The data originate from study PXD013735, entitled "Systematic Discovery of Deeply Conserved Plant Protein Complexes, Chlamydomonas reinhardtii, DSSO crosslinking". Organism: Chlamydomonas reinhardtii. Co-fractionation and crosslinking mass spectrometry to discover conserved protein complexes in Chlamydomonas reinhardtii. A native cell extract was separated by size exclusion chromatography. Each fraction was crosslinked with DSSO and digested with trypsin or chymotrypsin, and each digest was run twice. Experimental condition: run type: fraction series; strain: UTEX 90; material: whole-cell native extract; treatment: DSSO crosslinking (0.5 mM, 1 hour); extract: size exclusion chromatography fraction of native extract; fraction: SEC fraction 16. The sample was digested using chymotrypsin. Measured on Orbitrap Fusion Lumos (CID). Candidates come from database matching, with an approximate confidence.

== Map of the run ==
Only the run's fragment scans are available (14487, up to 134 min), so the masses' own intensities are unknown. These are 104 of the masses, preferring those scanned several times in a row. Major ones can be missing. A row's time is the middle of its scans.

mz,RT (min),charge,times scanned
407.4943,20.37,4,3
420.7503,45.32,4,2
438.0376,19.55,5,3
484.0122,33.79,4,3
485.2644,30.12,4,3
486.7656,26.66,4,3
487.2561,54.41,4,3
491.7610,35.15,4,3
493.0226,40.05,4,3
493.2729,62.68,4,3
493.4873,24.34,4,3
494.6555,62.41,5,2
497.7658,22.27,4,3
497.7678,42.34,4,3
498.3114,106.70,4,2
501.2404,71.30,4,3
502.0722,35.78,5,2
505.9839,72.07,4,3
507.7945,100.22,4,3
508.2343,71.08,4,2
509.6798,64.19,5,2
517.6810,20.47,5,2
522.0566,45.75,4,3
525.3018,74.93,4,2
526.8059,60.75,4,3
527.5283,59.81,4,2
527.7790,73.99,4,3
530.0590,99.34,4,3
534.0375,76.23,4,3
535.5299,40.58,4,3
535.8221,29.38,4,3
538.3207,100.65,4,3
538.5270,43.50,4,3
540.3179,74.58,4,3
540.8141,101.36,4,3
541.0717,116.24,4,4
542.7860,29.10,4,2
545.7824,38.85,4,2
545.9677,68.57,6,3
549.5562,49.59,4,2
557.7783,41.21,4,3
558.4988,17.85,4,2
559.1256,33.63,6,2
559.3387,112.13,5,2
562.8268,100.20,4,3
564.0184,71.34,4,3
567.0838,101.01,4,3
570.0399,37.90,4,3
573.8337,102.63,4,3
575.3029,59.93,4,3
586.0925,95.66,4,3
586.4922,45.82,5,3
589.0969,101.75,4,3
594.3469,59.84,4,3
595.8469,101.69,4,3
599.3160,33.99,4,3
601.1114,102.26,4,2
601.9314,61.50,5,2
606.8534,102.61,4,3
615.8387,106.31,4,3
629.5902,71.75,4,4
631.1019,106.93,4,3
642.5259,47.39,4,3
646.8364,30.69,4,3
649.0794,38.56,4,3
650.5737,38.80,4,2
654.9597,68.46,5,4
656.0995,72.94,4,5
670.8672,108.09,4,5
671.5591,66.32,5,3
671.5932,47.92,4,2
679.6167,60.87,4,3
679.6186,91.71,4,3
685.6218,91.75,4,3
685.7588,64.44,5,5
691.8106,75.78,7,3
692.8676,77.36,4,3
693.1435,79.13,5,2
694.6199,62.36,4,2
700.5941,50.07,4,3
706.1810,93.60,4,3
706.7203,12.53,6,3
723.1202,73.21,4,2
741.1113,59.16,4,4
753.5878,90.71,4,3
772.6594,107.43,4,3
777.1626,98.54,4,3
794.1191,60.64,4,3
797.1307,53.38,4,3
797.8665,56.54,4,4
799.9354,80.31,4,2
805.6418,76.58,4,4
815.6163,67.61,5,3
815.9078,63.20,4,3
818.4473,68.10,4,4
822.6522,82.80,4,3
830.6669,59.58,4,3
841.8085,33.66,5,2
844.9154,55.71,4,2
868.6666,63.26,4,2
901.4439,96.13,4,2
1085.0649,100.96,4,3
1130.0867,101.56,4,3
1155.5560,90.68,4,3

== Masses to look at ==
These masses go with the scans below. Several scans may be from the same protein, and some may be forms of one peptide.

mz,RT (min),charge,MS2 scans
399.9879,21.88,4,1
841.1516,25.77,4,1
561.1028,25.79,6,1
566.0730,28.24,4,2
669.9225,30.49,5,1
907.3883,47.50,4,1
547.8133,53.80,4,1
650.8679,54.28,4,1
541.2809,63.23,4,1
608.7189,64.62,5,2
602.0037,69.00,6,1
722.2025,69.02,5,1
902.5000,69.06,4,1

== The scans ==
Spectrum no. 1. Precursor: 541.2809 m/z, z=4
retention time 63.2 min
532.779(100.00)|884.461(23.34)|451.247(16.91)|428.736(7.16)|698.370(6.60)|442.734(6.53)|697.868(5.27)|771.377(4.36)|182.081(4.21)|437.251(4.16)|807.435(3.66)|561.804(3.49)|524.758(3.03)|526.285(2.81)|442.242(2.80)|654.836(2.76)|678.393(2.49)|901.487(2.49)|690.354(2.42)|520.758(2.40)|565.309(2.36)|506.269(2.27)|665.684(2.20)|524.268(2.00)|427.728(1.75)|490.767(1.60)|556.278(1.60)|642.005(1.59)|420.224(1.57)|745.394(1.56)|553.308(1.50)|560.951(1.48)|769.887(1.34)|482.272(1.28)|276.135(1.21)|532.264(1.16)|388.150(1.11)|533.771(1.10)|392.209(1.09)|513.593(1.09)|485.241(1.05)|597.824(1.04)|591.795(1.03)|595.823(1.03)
Candidate sequences:
1. GARLGQAEADAAAAREAAAAAHL, 90%
Protein: Uncharacterized protein (CHLRE_06g271950v5, A0A2K3DNG6)
Assignments: 561.804 is y12^2+, 526.285 is y11^2+, 654.836 is y14^2+, 690.354 is y15^2+, 520.758 is b11^2+, 427.728 is b9^2+, 490.767 is y10^2+, 556.278 is b12^2+, 553.308 is y6, 560.951 is b18^3+, 769.887 is b16^2+, 482.272 is y5, 392.209 is b8^2+, 513.593 is b16^3+, 485.241 is b10^2+, 591.795 is b13^2+

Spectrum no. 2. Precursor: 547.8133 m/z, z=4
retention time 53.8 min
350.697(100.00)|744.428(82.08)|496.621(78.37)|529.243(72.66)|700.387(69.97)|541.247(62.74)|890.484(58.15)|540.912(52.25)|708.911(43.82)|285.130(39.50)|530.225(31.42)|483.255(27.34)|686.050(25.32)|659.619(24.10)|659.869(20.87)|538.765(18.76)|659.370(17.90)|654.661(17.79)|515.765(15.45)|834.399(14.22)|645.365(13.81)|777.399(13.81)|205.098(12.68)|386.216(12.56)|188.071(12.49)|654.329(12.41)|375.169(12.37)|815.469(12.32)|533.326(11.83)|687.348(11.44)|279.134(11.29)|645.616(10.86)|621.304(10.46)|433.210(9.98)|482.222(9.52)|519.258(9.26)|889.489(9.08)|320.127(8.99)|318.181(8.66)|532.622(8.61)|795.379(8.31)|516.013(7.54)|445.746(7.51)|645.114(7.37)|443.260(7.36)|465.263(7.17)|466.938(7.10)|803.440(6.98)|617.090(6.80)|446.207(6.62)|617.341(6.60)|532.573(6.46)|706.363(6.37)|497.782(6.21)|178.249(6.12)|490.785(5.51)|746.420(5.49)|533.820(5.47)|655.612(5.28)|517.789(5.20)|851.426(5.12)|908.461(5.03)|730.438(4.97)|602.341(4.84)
Candidate sequences:
1. IIKVLAKSM[Oxidation]DTSLAPDKVEL picked at isotope +1, 60%
Protein: Proteasome subunit alpha type (CHLRE_10g418100v5, A8ID63), if the peptide is right
Assignments: 350.697 is y6^2+, 744.428 is b14^2+, 496.621 is b14^3+, 700.387 is y6, 708.911 is b13^2+, 686.050 is b19^3+, 386.216 is y7^2+

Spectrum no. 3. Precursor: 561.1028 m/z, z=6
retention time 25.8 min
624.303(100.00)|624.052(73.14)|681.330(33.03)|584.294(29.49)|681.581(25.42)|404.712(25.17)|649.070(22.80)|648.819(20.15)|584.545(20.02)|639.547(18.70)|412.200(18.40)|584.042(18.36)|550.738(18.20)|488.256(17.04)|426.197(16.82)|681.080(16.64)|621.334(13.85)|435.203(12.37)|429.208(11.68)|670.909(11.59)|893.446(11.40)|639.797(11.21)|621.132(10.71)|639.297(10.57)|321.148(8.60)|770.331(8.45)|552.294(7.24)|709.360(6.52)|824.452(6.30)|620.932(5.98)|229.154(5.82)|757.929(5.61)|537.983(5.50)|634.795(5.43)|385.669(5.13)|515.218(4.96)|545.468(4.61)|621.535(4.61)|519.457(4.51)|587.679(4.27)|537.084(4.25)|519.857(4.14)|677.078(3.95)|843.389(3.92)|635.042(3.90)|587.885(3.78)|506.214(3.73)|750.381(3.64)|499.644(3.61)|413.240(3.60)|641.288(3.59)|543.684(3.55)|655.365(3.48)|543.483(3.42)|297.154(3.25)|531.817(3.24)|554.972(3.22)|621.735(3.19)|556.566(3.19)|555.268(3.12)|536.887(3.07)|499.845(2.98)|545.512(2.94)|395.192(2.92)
Candidate sequences:
1. VQSNPDEVC[Carbamidomethyl]PAGWKPGDKTM[Oxidation]KPDPKGSKEY, 60%
Protein: Peroxiredoxin (thioredoxin peroxidase, Q9FE86), if the peptide is right
Assignments: 404.712 is y7^2+, 429.208 is b4, 639.797 is y11-NH3^2+, 770.331 is b7, 641.288 is b6, 297.154 is b3-H2O

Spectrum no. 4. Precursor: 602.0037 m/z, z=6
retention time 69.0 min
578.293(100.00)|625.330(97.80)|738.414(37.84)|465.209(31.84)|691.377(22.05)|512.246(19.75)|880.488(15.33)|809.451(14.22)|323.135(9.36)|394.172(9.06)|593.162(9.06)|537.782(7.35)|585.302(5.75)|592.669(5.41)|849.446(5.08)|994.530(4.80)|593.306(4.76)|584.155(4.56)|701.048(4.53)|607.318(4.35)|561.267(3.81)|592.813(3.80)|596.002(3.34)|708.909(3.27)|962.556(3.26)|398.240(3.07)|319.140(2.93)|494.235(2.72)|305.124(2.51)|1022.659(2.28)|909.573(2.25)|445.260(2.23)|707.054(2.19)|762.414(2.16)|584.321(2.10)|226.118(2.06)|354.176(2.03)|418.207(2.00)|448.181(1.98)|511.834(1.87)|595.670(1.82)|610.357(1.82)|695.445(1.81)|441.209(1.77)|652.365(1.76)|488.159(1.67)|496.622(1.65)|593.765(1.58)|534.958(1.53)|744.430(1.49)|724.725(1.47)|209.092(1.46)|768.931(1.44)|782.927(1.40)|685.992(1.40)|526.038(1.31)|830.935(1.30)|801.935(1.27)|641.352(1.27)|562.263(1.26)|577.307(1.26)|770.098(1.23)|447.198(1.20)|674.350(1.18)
Candidate sequences: unassigned

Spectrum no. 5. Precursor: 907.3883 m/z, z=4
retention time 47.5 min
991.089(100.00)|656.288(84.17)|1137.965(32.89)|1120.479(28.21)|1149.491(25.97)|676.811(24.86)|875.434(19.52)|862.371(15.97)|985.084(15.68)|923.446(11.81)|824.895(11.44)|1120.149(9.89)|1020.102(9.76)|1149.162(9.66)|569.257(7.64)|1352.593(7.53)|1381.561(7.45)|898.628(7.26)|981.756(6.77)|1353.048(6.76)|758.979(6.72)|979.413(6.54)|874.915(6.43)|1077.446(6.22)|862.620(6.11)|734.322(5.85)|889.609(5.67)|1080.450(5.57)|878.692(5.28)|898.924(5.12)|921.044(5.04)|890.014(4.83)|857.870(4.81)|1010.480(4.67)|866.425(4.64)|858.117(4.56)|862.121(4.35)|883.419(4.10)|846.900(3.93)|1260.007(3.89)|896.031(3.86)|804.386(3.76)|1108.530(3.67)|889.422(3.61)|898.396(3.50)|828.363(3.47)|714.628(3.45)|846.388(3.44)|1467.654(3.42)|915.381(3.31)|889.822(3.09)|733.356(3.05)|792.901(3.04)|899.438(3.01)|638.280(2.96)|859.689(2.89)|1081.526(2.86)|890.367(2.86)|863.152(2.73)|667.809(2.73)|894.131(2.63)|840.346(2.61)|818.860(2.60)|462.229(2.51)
Candidate sequences:
1. SSRTVC[Carbamidomethyl]DAAGC[Carbamidomethyl]VKDEYGDSTDPM[Oxidation]GGAGPISGDKSY, 90%
Protein: Peptidase M11 gametolysin domain-containing protein (CHLRE_03g144564v5, A8J363)
Assignments: 991.089 is b29^3+, 656.288 is y6, 1137.965 is b21^2+, 1120.479 is b33^3+ isotope, 1149.491 is b34^3+ isotope, 676.811 is y14^2+, 923.446 is y9, 1120.149 is b33^3+, 1020.102 is b30^3+, 1149.162 is b34^3+, 569.257 is y5, 758.979 is b21^3+, 979.413 is y29^3+, 1077.446 is b32^3+, 734.322 is y15^2+, 1080.450 is b20^2+, 921.044 is b27^3+, 866.425 is y8, 1260.007 is b23^2+, 1108.530 is y12, 828.363 is y17^2+, 1467.654 is y15, 638.280 is y6-H2O, 667.809 is y14-H2O^2+, 840.346 is b23^3+, 818.860 is b15^2+, 462.229 is y9^2+

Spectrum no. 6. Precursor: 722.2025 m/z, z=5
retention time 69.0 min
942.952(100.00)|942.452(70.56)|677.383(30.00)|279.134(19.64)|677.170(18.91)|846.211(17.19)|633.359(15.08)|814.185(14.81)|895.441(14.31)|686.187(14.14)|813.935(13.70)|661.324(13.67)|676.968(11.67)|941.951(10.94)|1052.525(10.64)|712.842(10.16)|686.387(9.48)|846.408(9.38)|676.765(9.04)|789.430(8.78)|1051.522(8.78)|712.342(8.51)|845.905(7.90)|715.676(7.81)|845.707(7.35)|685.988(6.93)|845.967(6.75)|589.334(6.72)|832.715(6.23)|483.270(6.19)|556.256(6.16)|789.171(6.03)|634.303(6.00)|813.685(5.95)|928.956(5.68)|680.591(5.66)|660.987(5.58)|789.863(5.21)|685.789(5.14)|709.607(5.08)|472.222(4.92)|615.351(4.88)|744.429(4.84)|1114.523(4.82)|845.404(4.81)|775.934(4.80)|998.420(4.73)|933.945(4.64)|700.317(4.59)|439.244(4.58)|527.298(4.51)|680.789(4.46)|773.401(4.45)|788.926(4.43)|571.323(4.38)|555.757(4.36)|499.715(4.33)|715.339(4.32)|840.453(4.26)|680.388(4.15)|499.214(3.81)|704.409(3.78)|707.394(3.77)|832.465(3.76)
Candidate sequences:
1. IIKVLAKSM[Oxidation]DTSLAPDKVELATISRDAASGKVVY picked at isotope +1, 60%
Protein: Proteasome subunit alpha type (CHLRE_10g418100v5, A8ID63), if the peptide is right
Assignments: 677.170 is y32^5+ 2nd isotope, 633.359 is y12^2+, 676.968 is y32^5+ isotope, 676.765 is y32^5+, 744.429 is b14^2+, 775.934 is y15^2+, 840.453 is y16^2+

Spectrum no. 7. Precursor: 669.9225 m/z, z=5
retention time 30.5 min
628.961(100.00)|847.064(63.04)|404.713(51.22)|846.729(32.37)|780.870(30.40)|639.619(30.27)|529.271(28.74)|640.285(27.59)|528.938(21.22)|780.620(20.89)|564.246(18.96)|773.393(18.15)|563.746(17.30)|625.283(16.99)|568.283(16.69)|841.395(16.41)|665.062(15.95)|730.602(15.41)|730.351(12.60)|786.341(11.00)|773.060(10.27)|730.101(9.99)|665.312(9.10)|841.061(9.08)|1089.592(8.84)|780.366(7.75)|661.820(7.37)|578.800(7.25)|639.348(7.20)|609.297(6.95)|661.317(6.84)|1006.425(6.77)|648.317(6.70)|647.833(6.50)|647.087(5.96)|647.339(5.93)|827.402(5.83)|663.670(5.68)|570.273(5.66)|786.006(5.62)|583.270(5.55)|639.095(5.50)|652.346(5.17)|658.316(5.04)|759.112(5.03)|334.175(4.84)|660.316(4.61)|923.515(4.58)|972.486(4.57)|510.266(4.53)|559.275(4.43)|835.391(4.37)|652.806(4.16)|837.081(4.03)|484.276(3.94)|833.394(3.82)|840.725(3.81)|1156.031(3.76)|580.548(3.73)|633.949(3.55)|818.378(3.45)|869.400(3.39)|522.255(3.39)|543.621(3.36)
Candidate sequences:
1. VQSNPDEVC[Carbamidomethyl]PAGWKPGDKTMKPDPKGSKEY, 60%
Protein: Peroxiredoxin (thioredoxin peroxidase, Q9FE86), if the peptide is right
Assignments: 847.064 is b23^3+ isotope, 404.713 is y7^2+, 846.729 is b23^3+, 773.393 is y21^3+ isotope, 773.060 is y21^3+, 583.270 is y5, 833.394 is b15^2+, 869.400 is b8

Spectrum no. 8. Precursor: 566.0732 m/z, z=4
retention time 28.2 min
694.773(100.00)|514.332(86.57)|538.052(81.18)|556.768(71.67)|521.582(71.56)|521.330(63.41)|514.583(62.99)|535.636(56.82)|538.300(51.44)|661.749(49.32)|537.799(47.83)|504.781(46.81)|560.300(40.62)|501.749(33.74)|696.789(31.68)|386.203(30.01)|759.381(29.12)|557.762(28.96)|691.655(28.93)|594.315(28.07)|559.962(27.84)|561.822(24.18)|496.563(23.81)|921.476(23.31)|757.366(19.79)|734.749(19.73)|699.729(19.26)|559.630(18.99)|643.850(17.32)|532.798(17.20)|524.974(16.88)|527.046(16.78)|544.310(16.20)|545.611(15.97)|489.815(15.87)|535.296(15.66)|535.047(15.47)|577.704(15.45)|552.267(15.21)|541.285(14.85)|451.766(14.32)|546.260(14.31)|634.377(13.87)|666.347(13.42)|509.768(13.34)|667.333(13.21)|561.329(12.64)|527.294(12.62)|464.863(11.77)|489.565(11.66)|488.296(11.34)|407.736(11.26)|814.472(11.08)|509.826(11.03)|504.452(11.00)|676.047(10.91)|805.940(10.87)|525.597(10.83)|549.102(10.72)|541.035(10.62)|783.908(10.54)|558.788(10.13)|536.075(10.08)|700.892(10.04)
Candidate sequences:
1. RRIPGAPNLVAASGGGRQRQSL, 60%
Protein: Uncharacterized protein (CHLRE_17g712300v5, A0A2K3CPR2), if the peptide is right
Assignments: 594.315 is y12^2+, 561.822 is parent-NH3^4+, 643.850 is y13^2+, 527.046 is y21^4+, 544.310 is b17^3+, 634.377 is b6-NH3, 527.294 is y21^4+ isotope, 488.296 is b9^2+, 805.940 is y16^2+, 700.892 is b15-NH3^2+

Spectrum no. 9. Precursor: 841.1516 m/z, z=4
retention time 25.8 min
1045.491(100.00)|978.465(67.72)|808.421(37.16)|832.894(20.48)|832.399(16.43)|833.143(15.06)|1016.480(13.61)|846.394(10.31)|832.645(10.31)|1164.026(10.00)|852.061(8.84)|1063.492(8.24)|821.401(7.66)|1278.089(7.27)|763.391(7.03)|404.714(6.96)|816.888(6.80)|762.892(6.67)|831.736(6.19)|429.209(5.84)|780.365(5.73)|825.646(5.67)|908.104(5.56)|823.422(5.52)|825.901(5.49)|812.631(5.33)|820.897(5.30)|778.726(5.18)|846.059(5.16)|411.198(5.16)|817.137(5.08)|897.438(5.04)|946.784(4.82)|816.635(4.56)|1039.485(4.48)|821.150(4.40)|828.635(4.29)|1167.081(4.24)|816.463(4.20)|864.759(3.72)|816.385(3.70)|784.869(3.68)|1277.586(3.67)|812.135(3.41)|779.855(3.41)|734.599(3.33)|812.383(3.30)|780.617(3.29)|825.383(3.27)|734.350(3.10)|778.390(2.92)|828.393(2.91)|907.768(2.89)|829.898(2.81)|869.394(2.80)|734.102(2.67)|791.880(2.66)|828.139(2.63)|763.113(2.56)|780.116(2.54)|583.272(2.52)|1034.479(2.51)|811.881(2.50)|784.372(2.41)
Candidate sequences:
1. VQSNPDEVC[Carbamidomethyl]PAGWKPGDKTM[Oxidation]KPDPKGSKEY, 90%
Protein: Peroxiredoxin (thioredoxin peroxidase, Q9FE86)
Assignments: 1045.491 is y28^3+, 978.465 is y26^3+, 808.421 is y7, 1016.480 is y27^3+, 852.061 is b23^3+, 1278.089 is b23^2+ isotope, 763.391 is y13^2+ isotope, 404.714 is y7^2+, 816.888 is y29^4+ 2nd isotope, 762.892 is y13^2+, 831.736 is y22^3+, 429.209 is b4, 908.104 is y24^3+ isotope, 778.726 is y21^3+ isotope, 411.198 is b4-H2O, 817.137 is y29^4+ 3rd isotope, 897.438 is y16^2+, 816.635 is y29^4+ isotope, 1167.081 is y21^2+, 864.759 is y23^3+, 816.385 is y29^4+, 784.869 is b14^2+, 1277.586 is b23^2+, 812.383 is y14-NH3^2+ isotope, 778.390 is y21^3+, 907.768 is y24^3+, 869.394 is b8, 583.272 is y5, 811.881 is y14-NH3^2+, 784.372 is y28^4+

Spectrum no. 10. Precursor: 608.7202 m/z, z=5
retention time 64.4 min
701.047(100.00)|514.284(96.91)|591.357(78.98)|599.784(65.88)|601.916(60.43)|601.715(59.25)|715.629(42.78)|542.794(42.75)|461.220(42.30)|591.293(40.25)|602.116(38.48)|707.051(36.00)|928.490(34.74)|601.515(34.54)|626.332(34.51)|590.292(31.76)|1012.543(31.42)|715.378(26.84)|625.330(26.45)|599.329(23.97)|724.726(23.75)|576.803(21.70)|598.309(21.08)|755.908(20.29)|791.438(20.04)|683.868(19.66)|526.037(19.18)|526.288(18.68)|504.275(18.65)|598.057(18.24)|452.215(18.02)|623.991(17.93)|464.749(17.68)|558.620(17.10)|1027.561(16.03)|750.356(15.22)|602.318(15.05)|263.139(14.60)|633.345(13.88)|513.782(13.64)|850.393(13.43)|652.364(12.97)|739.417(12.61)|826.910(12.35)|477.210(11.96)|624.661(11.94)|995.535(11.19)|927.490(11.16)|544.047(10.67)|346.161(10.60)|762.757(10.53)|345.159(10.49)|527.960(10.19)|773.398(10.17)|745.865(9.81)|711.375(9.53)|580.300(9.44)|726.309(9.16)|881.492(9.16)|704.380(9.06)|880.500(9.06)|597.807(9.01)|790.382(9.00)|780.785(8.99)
Candidate sequences:
1. AKSM[Oxidation]DTSLAPDKVELATISRDAASGKVVY, 60%
Protein: Proteasome subunit alpha type (CHLRE_10g418100v5, A8ID63), if the peptide is right
Assignments: 461.220 is b9^2+, 707.051 is y20^3+, 576.803 is y11^2+, 683.868 is y13^2+, 452.215 is b9-H2O^2+, 558.620 is b16^3+, 263.139 is y2-H2O, 633.345 is y12^2+, 850.393 is b8, 652.364 is y6

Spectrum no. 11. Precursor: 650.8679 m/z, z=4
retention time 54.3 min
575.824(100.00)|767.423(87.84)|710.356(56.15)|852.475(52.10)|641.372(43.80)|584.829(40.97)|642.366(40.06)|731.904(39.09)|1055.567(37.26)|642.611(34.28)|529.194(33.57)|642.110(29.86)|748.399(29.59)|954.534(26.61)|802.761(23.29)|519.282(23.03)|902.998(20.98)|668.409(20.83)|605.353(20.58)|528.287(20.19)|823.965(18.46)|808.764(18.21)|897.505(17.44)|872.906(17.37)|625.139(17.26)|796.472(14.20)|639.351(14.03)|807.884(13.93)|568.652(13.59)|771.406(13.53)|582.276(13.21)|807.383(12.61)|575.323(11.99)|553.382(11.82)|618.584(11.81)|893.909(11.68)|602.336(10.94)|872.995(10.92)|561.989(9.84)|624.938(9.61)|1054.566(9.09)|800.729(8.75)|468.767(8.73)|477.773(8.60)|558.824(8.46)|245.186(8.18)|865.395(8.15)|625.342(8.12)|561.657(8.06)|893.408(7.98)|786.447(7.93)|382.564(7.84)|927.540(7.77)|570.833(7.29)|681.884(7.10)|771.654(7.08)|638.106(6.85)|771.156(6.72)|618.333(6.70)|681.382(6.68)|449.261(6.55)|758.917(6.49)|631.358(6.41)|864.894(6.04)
Candidate sequences:
1. IRVAIDQTGIATTDRLKPERAIY, 90%
Protein: Peptidase M11 gametolysin domain-containing protein (CHLRE_03g144564v5, A8J363)
Assignments: 767.423 is y13^2+, 852.475 is y15^2+, 731.904 is y12^2+, 748.399 is y6, 954.534 is b9, 902.998 is y16^2+, 668.409 is b6, 823.965 is y14^2+, 796.472 is b7, 568.652 is y15^3+, 553.382 is b5, 602.336 is y16^3+, 468.767 is b9-H2O^2+, 477.773 is b9^2+, 382.564 is y9^3+, 681.884 is y11^2+ isotope, 681.382 is y11^2+, 449.261 is b8^2+, 758.917 is y13-NH3^2+

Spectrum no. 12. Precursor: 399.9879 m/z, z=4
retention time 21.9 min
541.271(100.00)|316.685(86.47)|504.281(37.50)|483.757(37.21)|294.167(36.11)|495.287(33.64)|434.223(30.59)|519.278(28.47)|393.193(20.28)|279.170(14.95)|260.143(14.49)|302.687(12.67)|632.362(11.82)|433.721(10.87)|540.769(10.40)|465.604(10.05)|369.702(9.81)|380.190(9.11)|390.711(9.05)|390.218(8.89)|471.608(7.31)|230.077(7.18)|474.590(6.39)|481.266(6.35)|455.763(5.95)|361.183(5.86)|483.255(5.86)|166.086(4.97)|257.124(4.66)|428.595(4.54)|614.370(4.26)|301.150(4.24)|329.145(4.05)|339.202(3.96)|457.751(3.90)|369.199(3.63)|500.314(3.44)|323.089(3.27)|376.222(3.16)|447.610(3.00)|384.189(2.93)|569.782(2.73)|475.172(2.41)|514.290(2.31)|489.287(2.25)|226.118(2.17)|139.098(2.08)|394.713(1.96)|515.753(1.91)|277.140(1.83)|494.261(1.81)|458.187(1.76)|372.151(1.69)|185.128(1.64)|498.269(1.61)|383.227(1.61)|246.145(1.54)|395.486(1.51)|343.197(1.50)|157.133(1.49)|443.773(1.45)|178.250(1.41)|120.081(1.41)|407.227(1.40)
Candidate sequences:
1. IAEKKITSKLLDTH, 85%
Protein: Proteasome subunit alpha type (CHLRE_10g418100v5, A8ID63)
Assignments: 495.287 is y13^3+, 471.608 is y12^3+, 257.124 is y2, 428.595 is y11^3+, 457.751 is y8^2+, 500.314 is b9^2+, 447.610 is b12^3+, 514.290 is y9^2+, 372.151 is y3, 185.128 is b2, 395.486 is parent-H2O^4+, 343.197 is y9^3+, 157.133 is a2, 407.227 is y7^2+

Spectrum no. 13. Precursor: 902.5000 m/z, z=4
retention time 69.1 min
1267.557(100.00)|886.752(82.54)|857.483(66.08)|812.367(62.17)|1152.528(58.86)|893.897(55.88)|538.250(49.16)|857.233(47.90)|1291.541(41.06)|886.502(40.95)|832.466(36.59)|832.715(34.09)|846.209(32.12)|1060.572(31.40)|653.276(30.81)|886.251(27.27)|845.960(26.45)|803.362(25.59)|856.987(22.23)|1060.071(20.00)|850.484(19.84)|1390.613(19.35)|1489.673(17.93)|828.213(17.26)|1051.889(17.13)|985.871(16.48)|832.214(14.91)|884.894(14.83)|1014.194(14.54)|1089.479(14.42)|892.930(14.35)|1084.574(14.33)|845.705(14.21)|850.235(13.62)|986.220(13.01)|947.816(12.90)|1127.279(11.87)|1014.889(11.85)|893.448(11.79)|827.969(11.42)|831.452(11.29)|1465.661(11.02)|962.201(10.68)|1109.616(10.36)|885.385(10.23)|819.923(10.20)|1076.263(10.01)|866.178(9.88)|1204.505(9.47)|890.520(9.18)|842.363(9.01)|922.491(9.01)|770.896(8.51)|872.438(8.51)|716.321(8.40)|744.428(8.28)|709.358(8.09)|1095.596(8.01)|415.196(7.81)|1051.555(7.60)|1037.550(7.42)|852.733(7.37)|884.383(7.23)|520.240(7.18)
Candidate sequences:
1. IIKVLAKSM[Oxidation]DTSLAPDKVELATISRDAASGKVVY picked at isotope +1, 60%
Protein: Proteasome subunit alpha type (CHLRE_10g418100v5, A8ID63), if the peptide is right
Assignments: 886.752 is parent-CH4SO^4+ 2nd isotope, 886.502 is parent-CH4SO^4+ isotope, 846.209 is y32^4+ 2nd isotope, 1060.572 is y20^2+ isotope, 886.251 is parent-CH4SO^4+, 845.960 is y32^4+ isotope, 1060.071 is y20^2+, 1051.889 is y30^3+ isotope, 1084.574 is y31^3+, 845.705 is y32^4+, 1127.279 is y32^3+, 831.452 is y16-H2O^2+, 1076.263 is b31^3+, 744.428 is b14^2+, 1095.596 is y21^2+, 1051.555 is y30^3+

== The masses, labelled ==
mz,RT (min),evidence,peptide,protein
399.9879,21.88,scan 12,IAEKKITSKLLDTH,Proteasome subunit alpha type (A8ID63)
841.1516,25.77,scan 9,VQSNPDEVC[Carbamidomethyl]PAGWKPGDKTM[Oxidation]KPDPKGSKEY,thioredoxin peroxidase
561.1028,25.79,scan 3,VQSNPDEVC[Carbamidomethyl]PAGWKPGDKTM[Oxidation]KPDPKGSKEY (uncertain),"thioredoxin peroxidase, if the peptide is right"
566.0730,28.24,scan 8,RRIPGAPNLVAASGGGRQRQSL (uncertain),"Uncharacterized protein (A0A2K3CPR2), if the peptide is right"
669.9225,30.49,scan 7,VQSNPDEVC[Carbamidomethyl]PAGWKPGDKTMKPDPKGSKEY (uncertain),"thioredoxin peroxidase, if the peptide is right"
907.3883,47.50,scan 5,SSRTVC[Carbamidomethyl]DAAGC[Carbamidomethyl]VKDEYGDSTDPM[Oxidation]GGAGPISGDKSY,Peptidase M11 gametolysin domain-containing protein (A8J363)
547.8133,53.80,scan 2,IIKVLAKSM[Oxidation]DTSLAPDKVEL picked at isotope +1 (uncertain),"Proteasome subunit alpha type (A8ID63), if the peptide is right"
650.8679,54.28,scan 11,IRVAIDQTGIATTDRLKPERAIY,Peptidase M11 gametolysin domain-containing protein (A8J363)
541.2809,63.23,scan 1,GARLGQAEADAAAAREAAAAAHL,Uncharacterized protein (A0A2K3DNG6)
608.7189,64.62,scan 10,AKSM[Oxidation]DTSLAPDKVELATISRDAASGKVVY (uncertain),"Proteasome subunit alpha type (A8ID63), if the peptide is right"
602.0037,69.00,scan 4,unassigned,-
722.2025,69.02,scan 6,IIKVLAKSM[Oxidation]DTSLAPDKVELATISRDAASGKVVY picked at isotope +1 (uncertain),"Proteasome subunit alpha type (A8ID63), if the peptide is right"
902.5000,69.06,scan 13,IIKVLAKSM[Oxidation]DTSLAPDKVELATISRDAASGKVVY picked at isotope +1 (uncertain),"Proteasome subunit alpha type (A8ID63), if the peptide is right"

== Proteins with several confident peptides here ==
- Scans 5 and 11: 2 peptides of Peptidase M11 gametolysin domain-containing protein (CHLRE_03g144564v5, A8J363). These scans cover residues 442-476 and 523-545 of its 756 residues.